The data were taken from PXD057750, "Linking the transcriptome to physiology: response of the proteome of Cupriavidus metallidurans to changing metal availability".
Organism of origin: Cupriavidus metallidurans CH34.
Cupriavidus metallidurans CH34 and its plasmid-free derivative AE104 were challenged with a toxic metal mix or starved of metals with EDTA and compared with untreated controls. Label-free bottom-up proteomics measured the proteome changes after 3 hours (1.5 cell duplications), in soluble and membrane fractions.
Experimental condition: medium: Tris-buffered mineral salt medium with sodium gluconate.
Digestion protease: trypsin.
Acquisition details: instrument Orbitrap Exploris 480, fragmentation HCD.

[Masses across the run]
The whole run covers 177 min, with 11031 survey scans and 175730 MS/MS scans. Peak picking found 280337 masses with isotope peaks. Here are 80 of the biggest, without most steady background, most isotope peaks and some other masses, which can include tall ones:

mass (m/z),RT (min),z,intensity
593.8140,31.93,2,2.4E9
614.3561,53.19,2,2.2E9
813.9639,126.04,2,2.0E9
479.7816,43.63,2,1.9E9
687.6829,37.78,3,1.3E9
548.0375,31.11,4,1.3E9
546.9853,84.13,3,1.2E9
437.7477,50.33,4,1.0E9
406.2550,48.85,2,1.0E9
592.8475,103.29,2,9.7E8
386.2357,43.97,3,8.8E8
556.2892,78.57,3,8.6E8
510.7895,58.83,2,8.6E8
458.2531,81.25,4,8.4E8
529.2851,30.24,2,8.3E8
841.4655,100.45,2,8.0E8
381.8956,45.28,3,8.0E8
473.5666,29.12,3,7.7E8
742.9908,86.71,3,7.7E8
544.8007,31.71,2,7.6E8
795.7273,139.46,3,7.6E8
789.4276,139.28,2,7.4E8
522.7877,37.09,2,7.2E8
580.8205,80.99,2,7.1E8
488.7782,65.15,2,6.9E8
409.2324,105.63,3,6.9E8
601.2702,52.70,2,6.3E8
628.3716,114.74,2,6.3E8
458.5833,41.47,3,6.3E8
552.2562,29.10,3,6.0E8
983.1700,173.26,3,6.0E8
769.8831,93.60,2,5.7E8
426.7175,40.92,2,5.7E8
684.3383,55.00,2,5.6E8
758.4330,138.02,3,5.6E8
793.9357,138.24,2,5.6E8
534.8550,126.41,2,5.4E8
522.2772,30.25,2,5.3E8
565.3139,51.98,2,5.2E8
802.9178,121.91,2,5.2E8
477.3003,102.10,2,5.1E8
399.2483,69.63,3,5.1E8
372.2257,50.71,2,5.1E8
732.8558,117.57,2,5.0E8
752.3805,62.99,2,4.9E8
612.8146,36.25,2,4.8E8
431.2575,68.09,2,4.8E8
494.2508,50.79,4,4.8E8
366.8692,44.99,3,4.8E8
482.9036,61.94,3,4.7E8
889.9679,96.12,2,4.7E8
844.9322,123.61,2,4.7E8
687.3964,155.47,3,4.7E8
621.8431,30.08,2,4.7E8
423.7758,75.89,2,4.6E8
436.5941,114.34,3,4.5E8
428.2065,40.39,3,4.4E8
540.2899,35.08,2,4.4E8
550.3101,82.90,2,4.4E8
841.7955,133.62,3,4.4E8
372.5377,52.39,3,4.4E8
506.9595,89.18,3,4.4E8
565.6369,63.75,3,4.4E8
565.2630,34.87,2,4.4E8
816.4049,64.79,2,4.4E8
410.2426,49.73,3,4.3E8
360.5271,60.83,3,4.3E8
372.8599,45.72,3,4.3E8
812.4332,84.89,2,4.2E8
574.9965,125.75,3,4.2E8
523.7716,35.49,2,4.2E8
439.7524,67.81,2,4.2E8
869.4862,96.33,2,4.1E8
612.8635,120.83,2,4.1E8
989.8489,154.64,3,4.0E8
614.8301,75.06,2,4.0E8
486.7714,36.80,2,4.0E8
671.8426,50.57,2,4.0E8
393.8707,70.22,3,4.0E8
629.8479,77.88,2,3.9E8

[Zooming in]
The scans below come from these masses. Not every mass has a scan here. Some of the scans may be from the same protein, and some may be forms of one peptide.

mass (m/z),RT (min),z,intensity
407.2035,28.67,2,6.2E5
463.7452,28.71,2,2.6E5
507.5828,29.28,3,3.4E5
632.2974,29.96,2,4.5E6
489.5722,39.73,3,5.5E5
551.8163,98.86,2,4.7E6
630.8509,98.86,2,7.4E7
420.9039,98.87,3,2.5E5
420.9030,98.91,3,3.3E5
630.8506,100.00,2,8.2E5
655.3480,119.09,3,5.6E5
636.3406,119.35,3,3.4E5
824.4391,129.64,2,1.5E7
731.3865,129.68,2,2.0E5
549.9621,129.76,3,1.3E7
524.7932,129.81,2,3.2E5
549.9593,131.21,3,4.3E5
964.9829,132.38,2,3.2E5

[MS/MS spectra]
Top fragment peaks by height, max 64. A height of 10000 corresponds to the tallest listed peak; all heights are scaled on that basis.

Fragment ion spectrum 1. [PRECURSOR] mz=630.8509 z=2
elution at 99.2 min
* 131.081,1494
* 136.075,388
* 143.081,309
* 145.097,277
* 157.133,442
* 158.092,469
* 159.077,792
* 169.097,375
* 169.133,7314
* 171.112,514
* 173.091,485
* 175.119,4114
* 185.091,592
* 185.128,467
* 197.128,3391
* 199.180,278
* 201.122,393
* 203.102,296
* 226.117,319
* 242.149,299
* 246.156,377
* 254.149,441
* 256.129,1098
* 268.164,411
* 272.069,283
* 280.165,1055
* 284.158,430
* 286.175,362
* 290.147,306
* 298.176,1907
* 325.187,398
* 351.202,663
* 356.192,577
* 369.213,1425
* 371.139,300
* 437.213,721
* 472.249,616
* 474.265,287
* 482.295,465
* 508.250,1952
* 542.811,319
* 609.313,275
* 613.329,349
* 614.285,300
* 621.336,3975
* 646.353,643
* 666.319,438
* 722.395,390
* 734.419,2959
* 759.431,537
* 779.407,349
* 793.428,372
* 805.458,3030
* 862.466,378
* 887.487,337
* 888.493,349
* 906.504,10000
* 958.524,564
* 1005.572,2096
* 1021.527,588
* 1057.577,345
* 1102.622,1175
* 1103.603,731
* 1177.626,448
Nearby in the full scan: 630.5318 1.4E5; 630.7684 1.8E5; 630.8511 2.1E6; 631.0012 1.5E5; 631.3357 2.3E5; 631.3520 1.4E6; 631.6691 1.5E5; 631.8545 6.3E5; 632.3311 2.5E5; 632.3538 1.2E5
Peak labels: 175.119 = y1, 290.147 = y2, 437.213 = y3, 508.250 = y4, 621.336 = y5, 734.419 = y6, 805.458 = y7, 906.504 = y8, 1005.572 = y9, 1102.622 = y10, 159.077 = b2, 256.129 = b3, 158.092 = y1-NH3, 888.493 = y8-H2O, 542.811 = y10-H2O(2+), 131.081 = a2, 145.097 = internal TA-CO, 157.133 = internal AI-CO, 169.097 = internal AP, 169.133 = internal PV-CO, 173.091 = internal TA, 185.128 = internal AI, 197.128 = internal PV, 201.122 = internal VT, 268.164 = internal APV, 280.165 = internal PVT-H2O, 286.175 = internal TAI, 298.176 = internal PVT, 369.213 = internal APVT, 482.295 = internal PVTAI
Match: SAPVTAIIAFDR, near certain
Another precursor seems to contribute: QC(cam)VAAALGVDLALHPEAR (3+, m/z 631.00): 246.156 = y2, 472.249 = y4, 609.313 = y5, 722.395 = y6, 793.428 = y7, 1177.626 = y11

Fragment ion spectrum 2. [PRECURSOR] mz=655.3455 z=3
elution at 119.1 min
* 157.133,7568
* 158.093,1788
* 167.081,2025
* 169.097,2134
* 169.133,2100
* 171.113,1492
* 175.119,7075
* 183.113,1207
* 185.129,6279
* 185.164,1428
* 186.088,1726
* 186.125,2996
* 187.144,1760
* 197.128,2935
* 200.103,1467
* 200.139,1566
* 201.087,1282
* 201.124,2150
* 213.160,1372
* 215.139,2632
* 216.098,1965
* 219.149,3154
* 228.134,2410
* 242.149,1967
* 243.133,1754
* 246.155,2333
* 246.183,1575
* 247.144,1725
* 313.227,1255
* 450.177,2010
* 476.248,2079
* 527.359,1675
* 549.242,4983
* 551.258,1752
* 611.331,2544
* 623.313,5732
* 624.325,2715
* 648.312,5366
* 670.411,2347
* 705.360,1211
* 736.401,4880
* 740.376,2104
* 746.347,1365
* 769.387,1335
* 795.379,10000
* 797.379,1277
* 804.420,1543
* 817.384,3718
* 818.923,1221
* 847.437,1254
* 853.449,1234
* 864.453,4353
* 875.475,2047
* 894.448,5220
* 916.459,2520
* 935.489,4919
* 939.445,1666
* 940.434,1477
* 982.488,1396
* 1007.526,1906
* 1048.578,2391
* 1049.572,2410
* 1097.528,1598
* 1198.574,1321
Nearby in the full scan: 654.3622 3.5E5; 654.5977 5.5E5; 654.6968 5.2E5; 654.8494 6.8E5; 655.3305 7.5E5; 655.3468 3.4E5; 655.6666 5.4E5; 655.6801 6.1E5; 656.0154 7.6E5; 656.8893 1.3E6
Peak labels: 175.119 = y1, 246.155 = y2, 476.248 = y4, 623.313 = y5, 736.401 = y6, 864.453 = y7, 935.489 = y8, 1048.578 = y9, 746.347 = b6, 817.384 = b7, 916.459 = b8, 158.093 = y1-NH3, 847.437 = y7-NH3, 243.133 = b4-H2O(2+), 1049.572 = y9 isotope
Match: MK(cam)SVDQAVLAQLFTEAR, toss-up; else (cam)-MKSVDQAVLAQLFTEAR, long shot

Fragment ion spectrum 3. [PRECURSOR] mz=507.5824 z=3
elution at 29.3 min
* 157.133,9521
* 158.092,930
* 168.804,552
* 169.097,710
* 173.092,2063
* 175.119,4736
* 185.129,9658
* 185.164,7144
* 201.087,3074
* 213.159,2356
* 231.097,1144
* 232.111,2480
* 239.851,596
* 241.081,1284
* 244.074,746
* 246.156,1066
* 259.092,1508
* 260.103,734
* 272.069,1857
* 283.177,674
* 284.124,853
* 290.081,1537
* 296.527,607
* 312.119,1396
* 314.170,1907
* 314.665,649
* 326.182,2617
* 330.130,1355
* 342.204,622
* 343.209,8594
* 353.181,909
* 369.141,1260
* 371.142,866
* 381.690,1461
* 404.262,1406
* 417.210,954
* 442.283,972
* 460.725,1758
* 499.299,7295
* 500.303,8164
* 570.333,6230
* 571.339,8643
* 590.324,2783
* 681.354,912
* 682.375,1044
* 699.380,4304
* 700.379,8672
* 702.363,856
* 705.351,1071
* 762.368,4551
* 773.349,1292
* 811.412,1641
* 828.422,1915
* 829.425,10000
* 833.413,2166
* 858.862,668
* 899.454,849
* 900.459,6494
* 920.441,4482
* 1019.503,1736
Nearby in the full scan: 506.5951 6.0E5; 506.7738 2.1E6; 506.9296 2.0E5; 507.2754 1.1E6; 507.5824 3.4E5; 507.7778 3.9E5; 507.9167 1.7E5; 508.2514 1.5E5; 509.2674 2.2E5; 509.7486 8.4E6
Peak labels: 175.119 = y1, 404.262 = y3, 590.324 = y5, 705.351 = y6, 353.181 = y6(2+), 762.368 = y7, 381.690 = y7(2+), 833.413 = y8, 417.210 = y8(2+), 920.441 = y9, 460.725 = y9(2+), 1019.503 = y10, 213.159 = b2, 342.204 = b3, 158.092 = y1-NH3, 185.164 = a2
Match: LVEC(cam)VSAGN(deam)ADKTR, near certain

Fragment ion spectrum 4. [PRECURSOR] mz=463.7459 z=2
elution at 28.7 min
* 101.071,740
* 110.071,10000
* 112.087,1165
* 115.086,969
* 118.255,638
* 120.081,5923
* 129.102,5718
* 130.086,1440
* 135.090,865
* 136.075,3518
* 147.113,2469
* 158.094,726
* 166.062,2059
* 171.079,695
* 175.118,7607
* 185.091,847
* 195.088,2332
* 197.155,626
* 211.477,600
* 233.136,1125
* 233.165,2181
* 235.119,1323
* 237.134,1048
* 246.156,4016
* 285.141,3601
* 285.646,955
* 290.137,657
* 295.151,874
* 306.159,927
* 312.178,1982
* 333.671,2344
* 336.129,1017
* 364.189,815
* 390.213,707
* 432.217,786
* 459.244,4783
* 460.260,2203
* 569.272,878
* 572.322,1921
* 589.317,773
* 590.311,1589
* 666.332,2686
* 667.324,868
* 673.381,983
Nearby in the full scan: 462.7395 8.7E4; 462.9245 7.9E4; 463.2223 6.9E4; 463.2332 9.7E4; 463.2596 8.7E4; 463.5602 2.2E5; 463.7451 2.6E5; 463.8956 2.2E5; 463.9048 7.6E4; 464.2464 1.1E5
Peak labels: 175.118 = y1, 246.156 = y2, 432.217 = y4, 569.272 = y5, 285.141 = y5(2+), 666.332 = y6, 333.671 = y6(2+), 158.094 = y1-NH3, 233.165 = a2, 235.119 = internal PH, 110.071 = imm(H), 112.087 = imm(R-NH3), 120.081 = imm(F)
Match: LFPHADAR, likely

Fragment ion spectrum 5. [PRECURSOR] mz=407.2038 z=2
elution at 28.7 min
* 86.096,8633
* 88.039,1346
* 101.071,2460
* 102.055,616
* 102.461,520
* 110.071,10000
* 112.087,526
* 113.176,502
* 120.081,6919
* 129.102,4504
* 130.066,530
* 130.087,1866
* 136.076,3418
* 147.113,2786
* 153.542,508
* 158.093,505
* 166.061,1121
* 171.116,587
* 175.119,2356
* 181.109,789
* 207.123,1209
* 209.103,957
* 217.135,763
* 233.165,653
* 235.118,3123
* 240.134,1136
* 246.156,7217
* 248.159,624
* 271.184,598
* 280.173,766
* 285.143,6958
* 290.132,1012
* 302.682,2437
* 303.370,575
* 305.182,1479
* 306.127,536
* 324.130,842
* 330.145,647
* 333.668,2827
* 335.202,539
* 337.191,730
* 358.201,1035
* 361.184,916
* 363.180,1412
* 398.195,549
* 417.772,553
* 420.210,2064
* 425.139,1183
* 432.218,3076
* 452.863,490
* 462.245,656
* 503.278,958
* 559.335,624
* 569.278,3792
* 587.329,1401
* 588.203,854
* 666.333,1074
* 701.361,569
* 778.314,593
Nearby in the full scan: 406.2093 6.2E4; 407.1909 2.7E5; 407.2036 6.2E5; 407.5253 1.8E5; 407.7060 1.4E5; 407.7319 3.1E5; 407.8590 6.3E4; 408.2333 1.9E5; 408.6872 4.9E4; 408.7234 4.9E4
Peak labels: 175.119 = y1, 246.156 = y2, 361.184 = y3, 432.218 = y4, 569.278 = y5, 285.143 = y5(2+), 666.333 = y6, 333.668 = y6(2+), 158.093 = y1-NH3, 217.135 = a2, 398.195 = parent-H2O(2+), 181.109 = internal HA-CO, 207.123 = internal PH-CO, 209.103 = internal HA, 235.118 = internal PH, 324.130 = internal HAD, 88.039 = imm(D), 110.071 = imm(H), 112.087 = imm(R-NH3), 120.081 = imm(F)
Match: FPHADAR, near certain

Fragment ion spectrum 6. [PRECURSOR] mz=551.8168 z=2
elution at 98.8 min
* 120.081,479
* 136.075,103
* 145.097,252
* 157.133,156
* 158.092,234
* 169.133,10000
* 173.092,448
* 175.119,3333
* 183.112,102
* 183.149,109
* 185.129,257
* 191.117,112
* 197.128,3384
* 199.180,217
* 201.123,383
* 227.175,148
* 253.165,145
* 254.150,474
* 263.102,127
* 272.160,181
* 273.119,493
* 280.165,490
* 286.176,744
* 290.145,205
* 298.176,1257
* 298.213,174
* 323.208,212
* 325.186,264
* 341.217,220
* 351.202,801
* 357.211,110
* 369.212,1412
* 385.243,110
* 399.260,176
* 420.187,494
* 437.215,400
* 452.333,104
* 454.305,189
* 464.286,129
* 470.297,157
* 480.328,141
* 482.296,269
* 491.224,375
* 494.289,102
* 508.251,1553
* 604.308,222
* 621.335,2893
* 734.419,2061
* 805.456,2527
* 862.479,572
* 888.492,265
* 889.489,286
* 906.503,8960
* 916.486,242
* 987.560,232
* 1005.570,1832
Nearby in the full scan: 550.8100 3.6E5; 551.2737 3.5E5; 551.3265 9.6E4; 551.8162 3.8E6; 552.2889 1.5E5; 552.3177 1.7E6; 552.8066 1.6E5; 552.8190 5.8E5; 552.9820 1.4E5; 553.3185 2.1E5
Relative to scan 1, the neutral mass is about 158.07 Da lighter. The two peak together, so the shorter may have broken off the longer in the ion source. Recurring here: that scan's y2, y3, y4, y5, y6, y7, y8 and y9.
Peak labels: 175.119 = y1, 290.145 = y2, 437.215 = y3, 508.251 = y4, 621.335 = y5, 734.419 = y6, 805.456 = y7, 906.503 = y8, 1005.570 = y9, 197.128 = b2, 298.176 = b3, 369.212 = b4, 482.296 = b5, 158.092 = y1-NH3, 273.119 = y2-NH3, 420.187 = y3-NH3, 491.224 = y4-NH3, 604.308 = y5-NH3, 888.492 = y8-H2O, 987.560 = y9-H2O, 494.289 = y9-H2O(2+), 280.165 = b3-H2O, 351.202 = b4-H2O, 464.286 = b5-H2O, 169.133 = a2, 341.217 = a4, 454.305 = a5, 145.097 = internal TA-CO, 157.133 = internal AI-CO, 173.092 = internal TA, 183.112 = internal VT-H2O, 185.129 = internal AI, 199.180 = internal II-CO, 201.123 = internal VT, 227.175 = internal II, 254.150 = internal VTA-H2O, 263.102 = internal FD, 272.160 = internal VTA, 286.176 = internal TAI, 298.213 = internal AII, 385.243 = internal VTAI, 399.260 = internal TAII, 120.081 = imm(F), 889.489 = y8-H2O isotope
Match: PVTAIIAFDR, near certain

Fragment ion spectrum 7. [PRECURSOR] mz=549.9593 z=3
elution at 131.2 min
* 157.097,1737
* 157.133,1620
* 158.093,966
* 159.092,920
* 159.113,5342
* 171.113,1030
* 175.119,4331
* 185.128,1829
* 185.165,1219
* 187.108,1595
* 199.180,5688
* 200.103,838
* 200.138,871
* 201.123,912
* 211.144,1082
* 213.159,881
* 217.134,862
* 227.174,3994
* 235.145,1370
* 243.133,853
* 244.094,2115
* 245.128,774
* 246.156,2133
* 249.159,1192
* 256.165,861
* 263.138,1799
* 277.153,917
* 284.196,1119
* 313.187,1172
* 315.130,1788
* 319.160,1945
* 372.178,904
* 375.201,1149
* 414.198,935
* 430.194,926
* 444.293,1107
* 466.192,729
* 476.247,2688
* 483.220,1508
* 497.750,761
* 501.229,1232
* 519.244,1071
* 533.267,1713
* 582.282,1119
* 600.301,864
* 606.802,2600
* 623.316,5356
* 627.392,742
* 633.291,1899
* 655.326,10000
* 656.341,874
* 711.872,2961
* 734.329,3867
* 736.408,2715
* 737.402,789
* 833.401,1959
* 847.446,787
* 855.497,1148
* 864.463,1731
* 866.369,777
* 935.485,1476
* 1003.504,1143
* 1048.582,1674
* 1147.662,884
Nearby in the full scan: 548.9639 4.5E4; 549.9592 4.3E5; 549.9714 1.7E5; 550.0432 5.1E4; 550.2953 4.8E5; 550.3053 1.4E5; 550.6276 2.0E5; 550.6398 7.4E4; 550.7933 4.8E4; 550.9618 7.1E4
Peak labels: 175.119 = y1, 246.156 = y2, 375.201 = y3, 476.247 = y4, 623.316 = y5, 736.408 = y6, 864.463 = y7, 935.485 = y8, 1048.582 = y9, 1147.662 = y10, 187.108 = b2, 430.194 = b4, 501.229 = b5, 600.301 = b6, 158.093 = y1-NH3, 847.446 = y7-NH3, 483.220 = b5-H2O, 582.282 = b6-H2O, 159.113 = a2, 284.196 = internal AVL, 313.187 = internal LAQ, 315.130 = internal DQA, 414.198 = internal VDQA
Match: SVDQAVLAQLFTEAR, near certain

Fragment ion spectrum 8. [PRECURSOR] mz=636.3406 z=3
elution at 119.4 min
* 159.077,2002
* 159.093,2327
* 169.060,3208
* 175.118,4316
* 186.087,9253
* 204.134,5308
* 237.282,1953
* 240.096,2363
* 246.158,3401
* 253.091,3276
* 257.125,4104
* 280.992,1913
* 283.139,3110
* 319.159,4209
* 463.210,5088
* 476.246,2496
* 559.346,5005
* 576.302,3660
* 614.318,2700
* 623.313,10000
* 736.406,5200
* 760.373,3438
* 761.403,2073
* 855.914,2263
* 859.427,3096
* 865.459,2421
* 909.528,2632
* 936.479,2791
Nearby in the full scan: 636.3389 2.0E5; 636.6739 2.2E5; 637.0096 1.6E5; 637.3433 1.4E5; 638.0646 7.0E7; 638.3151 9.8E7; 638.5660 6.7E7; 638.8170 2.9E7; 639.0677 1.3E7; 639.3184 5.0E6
Relative to scan 7, the neutral mass is about 259.14 Da heavier. The peaks in common include scan 7's y1, y2, y4, y5 and y6. Moved by the same mass: scan 7's b5 to 760.373 (b7 here), b6 to 859.427 (b8 here).
Peak labels: 175.118 = y1, 246.158 = y2, 476.246 = y4, 623.313 = y5, 736.406 = y6, 760.373 = b7, 859.427 = b8
Match: MKSVDQAVLAQLFTEAR, very likely

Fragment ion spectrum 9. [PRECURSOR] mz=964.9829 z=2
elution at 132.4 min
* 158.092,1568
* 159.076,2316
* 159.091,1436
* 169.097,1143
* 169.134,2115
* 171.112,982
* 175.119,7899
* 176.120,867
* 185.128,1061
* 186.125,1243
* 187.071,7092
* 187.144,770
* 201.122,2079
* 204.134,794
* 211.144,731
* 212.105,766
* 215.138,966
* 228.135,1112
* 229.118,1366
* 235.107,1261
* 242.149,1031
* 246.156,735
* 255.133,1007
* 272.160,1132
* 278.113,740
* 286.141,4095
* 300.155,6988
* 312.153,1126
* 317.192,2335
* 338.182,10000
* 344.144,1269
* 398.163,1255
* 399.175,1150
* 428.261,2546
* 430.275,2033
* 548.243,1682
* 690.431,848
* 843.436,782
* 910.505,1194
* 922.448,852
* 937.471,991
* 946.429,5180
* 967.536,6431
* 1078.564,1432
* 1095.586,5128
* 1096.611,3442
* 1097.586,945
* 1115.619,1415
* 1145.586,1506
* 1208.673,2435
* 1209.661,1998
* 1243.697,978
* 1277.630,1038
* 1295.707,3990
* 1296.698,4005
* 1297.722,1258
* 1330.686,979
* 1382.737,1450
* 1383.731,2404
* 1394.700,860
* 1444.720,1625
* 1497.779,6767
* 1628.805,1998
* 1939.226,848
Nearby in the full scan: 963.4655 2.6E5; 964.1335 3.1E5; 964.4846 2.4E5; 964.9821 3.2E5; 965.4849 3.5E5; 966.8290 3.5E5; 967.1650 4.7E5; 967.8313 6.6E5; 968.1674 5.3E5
Peak labels: 175.119 = y1, 246.156 = y2, 317.192 = y3, 430.275 = y4, 690.431 = y6, 910.505 = y8, 967.536 = y9, 1095.586 = y10, 1208.673 = y11, 1295.707 = y12, 1382.737 = y13, 1497.779 = y14, 1628.805 = y15, 187.071 = b2, 300.155 = b3, 158.092 = y1-NH3, 1078.564 = y10-NH3, 159.076 = a2, 272.160 = a3, 185.128 = internal AL, 201.122 = internal SL, 242.149 = internal LQ, 278.113 = internal GGY, 176.120 = y1 isotope, 1383.731 = y13 isotope
Match: DALMN(deam)SSLQGGYFILAAR picked at isotope +1, very likely

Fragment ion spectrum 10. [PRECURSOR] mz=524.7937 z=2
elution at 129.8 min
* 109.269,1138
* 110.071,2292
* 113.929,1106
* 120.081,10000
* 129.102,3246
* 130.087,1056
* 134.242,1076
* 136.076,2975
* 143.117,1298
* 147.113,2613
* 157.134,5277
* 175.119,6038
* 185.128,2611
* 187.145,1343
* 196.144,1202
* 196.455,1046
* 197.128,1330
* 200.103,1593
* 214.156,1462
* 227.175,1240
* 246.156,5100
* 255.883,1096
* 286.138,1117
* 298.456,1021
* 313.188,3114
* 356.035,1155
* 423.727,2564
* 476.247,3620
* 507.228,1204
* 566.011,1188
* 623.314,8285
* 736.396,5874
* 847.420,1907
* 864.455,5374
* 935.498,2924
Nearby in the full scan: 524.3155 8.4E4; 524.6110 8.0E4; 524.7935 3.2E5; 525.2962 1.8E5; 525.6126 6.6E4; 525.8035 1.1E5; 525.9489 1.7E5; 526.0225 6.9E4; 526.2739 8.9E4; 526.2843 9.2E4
Against scan 7, the neutral mass is about 599.28 Da lighter. The peaks in common include that scan's y1, y2, y4, y5, y6, y7 and y8.
Peak labels: 175.119 = y1, 246.156 = y2, 476.247 = y4, 623.314 = y5, 736.396 = y6, 864.455 = y7, 935.498 = y8, 185.128 = b2, 313.188 = b3, 847.420 = y7-NH3, 423.727 = y7-H2O(2+), 157.134 = a2, 200.103 = internal AQ, 120.081 = imm(F)
Match: LAQLFTEAR, near certain

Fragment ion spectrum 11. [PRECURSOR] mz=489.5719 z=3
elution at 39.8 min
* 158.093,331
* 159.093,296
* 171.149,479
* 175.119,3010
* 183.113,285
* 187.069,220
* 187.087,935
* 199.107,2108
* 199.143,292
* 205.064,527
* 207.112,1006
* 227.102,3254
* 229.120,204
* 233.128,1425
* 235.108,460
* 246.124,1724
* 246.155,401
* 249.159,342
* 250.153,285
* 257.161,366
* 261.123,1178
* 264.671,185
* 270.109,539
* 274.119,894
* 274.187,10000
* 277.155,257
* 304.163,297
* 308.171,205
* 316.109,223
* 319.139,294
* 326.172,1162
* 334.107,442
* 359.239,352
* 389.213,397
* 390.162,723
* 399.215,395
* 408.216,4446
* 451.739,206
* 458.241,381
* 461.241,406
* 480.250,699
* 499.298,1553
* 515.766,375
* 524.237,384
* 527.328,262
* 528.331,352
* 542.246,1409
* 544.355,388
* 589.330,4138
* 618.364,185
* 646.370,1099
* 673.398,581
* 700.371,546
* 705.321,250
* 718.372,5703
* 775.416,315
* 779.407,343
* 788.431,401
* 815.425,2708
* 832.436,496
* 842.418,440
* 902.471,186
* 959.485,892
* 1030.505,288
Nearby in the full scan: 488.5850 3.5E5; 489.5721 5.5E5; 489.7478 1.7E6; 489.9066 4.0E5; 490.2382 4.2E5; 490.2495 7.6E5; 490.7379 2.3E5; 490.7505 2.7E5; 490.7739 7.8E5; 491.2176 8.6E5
Peak labels: 175.119 = y1, 246.155 = y2, 359.239 = y3, 544.355 = y4, 673.398 = y5, 788.431 = y6, 902.471 = y7, 451.739 = y7(2+), 959.485 = y8, 480.250 = y8(2+), 515.766 = y9(2+), 274.119 = b2, 158.093 = y1-NH3, 527.328 = y4-NH3, 246.124 = a2, 159.093 = imm(W)
Match: SWYAGNDEK(cam)IAR, likely

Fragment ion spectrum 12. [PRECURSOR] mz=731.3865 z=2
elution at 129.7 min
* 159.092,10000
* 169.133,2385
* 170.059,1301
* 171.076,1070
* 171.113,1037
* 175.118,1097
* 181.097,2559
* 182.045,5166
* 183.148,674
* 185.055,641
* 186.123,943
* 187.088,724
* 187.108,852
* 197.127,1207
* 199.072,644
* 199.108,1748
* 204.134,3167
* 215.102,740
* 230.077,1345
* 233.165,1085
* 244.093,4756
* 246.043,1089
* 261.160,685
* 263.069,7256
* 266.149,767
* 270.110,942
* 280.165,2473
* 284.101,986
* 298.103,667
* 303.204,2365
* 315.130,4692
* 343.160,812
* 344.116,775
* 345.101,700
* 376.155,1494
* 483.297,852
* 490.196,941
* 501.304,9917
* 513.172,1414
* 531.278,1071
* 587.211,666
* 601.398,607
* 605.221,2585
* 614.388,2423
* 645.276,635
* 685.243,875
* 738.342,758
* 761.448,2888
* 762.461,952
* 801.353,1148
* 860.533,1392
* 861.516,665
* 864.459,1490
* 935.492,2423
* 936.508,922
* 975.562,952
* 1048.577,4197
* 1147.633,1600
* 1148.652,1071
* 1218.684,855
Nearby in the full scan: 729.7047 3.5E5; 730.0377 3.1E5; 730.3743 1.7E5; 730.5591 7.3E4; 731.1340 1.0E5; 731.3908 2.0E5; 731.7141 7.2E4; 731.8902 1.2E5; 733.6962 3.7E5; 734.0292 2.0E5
Compared with scan 7, this peptide measures about 186.10 Da lighter. Shared peaks include that scan's y1, y7, y8 and y9. Moved by the same mass: that scan's b4 to 244.093 (b2 here), b5 to 315.130 (b3 here).
Peak labels: 175.118 = y1, 864.459 = y7, 935.492 = y8, 1048.577 = y9, 1218.684 = y11, 244.093 = b2, 315.130 = b3, 298.103 = b3-NH3
Match: DQAVLAQLFTEAR, near certain

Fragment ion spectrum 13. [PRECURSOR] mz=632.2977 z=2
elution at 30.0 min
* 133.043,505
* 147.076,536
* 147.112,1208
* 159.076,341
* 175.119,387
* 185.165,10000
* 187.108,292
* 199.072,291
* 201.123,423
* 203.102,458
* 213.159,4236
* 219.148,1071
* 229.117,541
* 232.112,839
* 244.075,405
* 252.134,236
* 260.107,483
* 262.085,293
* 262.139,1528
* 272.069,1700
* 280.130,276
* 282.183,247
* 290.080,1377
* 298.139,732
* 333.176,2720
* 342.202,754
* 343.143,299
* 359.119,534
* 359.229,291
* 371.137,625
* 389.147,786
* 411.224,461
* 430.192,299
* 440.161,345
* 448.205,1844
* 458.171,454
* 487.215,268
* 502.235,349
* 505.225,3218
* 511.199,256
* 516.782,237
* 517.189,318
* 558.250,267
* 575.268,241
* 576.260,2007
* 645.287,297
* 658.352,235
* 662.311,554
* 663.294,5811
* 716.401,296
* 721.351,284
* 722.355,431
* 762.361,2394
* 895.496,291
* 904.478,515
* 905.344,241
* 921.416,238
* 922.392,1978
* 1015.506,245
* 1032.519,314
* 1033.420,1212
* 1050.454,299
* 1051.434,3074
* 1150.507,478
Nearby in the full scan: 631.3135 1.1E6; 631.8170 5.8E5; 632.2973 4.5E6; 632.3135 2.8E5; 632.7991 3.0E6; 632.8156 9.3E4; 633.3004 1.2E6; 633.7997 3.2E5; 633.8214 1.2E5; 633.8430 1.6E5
Against scan 3, the neutral mass is about 257.14 Da lighter. Shared peaks include that scan's b2 and b3. Moved by the same mass: that scan's y3 to 147.112 (y1 here), y5 to 333.176 (y3 here), y6 to 448.205 (y4 here), y7 to 505.225 (y5 here), y8 to 576.260 (y6 here).
Peak labels: 147.112 = y1, 262.139 = y2, 333.176 = y3, 448.205 = y4, 505.225 = y5, 576.260 = y6, 663.294 = y7, 762.361 = y8, 922.392 = y9, 1051.434 = y10, 1150.507 = y11, 213.159 = b2, 342.202 = b3, 502.235 = b4, 430.192 = y4-H2O, 487.215 = y5-H2O, 558.250 = y6-H2O, 645.287 = y7-H2O, 1033.420 = y10-H2O, 185.165 = a2, 159.076 = internal SA, 187.108 = internal VS, 201.123 = internal VE-CO, 229.117 = internal VE, 232.112 = internal C(cam)V-CO, 260.107 = internal C(cam)V, 262.085 = internal EC(cam)-CO, 272.069 = internal EC(cam)-H2O, 290.080 = internal EC(cam), 359.119 = internal GN(deam)AD, 371.137 = internal VEC(cam)-H2O, 389.147 = internal VEC(cam), 133.043 = imm(C(cam))
Match: LVEC(cam)VSAGN(deam)ADK, near certain

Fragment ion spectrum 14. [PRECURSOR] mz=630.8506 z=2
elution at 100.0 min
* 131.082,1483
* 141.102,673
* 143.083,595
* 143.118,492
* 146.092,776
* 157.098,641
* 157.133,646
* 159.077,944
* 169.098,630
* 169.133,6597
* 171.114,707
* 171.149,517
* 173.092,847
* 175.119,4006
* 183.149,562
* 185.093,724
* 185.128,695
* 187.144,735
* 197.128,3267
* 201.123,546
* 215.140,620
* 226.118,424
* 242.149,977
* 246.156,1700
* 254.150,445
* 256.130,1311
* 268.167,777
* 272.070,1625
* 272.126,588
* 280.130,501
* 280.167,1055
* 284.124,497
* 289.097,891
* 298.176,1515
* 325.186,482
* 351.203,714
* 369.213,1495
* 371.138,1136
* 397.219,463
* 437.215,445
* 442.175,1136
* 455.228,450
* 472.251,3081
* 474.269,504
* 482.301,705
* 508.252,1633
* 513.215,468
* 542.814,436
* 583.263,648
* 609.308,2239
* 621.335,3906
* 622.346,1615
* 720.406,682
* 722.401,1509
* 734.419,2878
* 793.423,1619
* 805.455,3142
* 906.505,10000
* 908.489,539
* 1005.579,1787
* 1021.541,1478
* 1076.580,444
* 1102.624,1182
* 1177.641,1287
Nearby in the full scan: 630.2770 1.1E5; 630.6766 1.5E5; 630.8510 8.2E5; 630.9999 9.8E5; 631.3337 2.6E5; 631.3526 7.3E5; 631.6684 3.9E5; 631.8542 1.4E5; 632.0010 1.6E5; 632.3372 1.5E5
Same precursor as scan 1. Recurring here: that scan's y3, y4, y5, y6, y7, y8, y9 and y10.
Peak labels: 175.119 = y1, 437.215 = y3, 508.252 = y4, 621.335 = y5, 734.419 = y6, 805.455 = y7, 906.505 = y8, 1005.579 = y9, 1102.624 = y10, 159.077 = b2, 256.130 = b3, 542.814 = y10-H2O(2+), 131.082 = a2, 268.167 = internal APV, 280.167 = internal PVT-H2O, 298.176 = internal PVT, 369.213 = internal APVT, 482.301 = internal PVTAI
Match: SAPVTAIIAFDR, near certain
Another precursor seems to contribute: QC(cam)VAAALGVDLALHPEAR (3+, m/z 631.00): 246.156 = y2, 289.097 = b2, 472.251 = y4, 609.308 = y5, 1021.541 = y9, 1177.641 = y11

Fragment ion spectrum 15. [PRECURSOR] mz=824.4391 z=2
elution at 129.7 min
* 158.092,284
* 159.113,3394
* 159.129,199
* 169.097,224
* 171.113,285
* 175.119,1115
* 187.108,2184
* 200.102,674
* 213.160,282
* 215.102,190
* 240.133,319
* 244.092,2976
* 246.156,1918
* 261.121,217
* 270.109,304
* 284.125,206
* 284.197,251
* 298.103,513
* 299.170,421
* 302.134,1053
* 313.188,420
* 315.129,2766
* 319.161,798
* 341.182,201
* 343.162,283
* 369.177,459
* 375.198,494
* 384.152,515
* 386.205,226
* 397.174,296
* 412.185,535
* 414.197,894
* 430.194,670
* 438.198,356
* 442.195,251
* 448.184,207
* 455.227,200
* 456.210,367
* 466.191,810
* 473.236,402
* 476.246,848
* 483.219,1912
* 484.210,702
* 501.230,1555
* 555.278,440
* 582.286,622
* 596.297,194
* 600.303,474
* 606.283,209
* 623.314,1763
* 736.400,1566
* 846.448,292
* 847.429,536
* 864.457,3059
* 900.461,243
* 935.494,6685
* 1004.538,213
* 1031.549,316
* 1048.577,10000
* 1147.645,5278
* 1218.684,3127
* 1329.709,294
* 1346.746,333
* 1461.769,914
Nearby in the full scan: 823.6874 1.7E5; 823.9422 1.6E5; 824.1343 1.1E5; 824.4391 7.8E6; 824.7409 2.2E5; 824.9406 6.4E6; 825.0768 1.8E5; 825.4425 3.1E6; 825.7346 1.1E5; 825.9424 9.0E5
Same neutral mass as scan 7, at another charge, but 2 min earlier. Recurring here: that scan's y3, y4, y5, y6, y7, y8, y9 and y10.
Peak labels: 175.119 = y1, 246.156 = y2, 375.198 = y3, 476.246 = y4, 623.314 = y5, 736.400 = y6, 864.457 = y7, 935.494 = y8, 1048.577 = y9, 1147.645 = y10, 1218.684 = y11, 1346.746 = y12, 1461.769 = y13, 187.108 = b2, 302.134 = b3, 430.194 = b4, 501.230 = b5, 600.303 = b6, 158.092 = y1-NH3, 606.283 = y5-NH3, 846.448 = y7-H2O, 847.429 = y7-NH3, 1031.549 = y9-NH3, 1329.709 = y12-NH3, 169.097 = b2-H2O, 284.125 = b3-H2O, 412.185 = b4-H2O, 483.219 = b5-H2O, 582.286 = b6-H2O, 159.113 = a2, 473.236 = a5, 171.113 = internal AV, 200.102 = internal QA, 213.160 = internal VL, 215.102 = internal VD, 244.092 = internal DQ, 284.197 = internal AVL, 299.170 = internal QAV, 313.188 = internal LAQ, 315.129 = internal DQA, 343.162 = internal VDQ, 414.197 = internal VDQA
Match: SVDQAVLAQLFTEAR, near certain

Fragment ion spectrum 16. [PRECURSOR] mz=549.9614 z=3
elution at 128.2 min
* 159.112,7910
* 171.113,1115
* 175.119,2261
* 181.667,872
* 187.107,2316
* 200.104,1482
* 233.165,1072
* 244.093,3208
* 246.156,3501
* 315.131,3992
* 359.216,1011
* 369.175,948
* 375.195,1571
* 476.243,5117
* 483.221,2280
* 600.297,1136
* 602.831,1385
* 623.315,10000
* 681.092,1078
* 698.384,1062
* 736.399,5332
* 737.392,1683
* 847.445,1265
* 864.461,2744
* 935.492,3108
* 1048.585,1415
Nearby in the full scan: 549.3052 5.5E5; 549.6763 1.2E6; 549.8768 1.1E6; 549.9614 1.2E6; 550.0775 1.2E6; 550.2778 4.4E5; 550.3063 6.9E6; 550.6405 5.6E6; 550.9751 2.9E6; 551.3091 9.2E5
Same neutral mass as scan 15, in a different charge state, but 2 min earlier. The peaks in common include that scan's y2, y3, y4, y5, y6, y7, y8 and y9.
Peak labels: 175.119 = y1, 246.156 = y2, 375.195 = y3, 476.243 = y4, 623.315 = y5, 736.399 = y6, 864.461 = y7, 935.492 = y8, 1048.585 = y9, 187.107 = b2, 600.297 = b6, 847.445 = y7-NH3, 483.221 = b5-H2O, 159.112 = a2, 171.113 = internal AV, 200.104 = internal QA, 244.093 = internal DQ, 315.131 = internal DQA
Match: SVDQAVLAQLFTEAR, near certain

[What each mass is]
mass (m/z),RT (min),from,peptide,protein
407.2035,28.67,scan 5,FPHADAR,rutE
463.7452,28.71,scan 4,LFPHADAR (uncertain),"rutE, if the peptide is right"
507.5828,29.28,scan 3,LVEC(cam)VSAGN(deam)ADKTR,rutE
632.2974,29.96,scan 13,LVEC(cam)VSAGN(deam)ADK,rutE
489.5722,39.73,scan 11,SWYAGNDEK(cam)IAR (uncertain),"rutE, if the peptide is right"
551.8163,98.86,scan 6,PVTAIIAFDR,rutE
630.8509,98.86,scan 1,SAPVTAIIAFDR,rutE
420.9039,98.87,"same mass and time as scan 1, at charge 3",SAPVTAIIAFDR,rutE
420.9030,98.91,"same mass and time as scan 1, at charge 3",SAPVTAIIAFDR,rutE
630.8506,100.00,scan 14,SAPVTAIIAFDR,rutE
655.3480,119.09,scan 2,MK(cam)SVDQAVLAQLFTEAR (uncertain),"rutE, if the peptide is right"
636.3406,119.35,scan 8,MKSVDQAVLAQLFTEAR,rutE
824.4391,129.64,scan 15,SVDQAVLAQLFTEAR,rutE
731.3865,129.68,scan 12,DQAVLAQLFTEAR,rutE
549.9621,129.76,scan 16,SVDQAVLAQLFTEAR,rutE
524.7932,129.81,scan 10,LAQLFTEAR,rutE
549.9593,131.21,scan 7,SVDQAVLAQLFTEAR,rutE
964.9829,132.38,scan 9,DALMN(deam)SSLQGGYFILAAR picked at isotope +1,rutE

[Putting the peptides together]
- Scans 1, 3, 5, 6, 7, 8, 9, 10, 12, 13, 14, 15 and 16: 10 peptides of Putative NADH dehydrogenase/NAD(P)H nitroreductase Rmet_1009 (rutE, Q1LPN1). These scans cover residues 1-17, 65-90, 100-106 and 119-136 of its 195 residues. Scans 2, 4 and 11 may belong here too.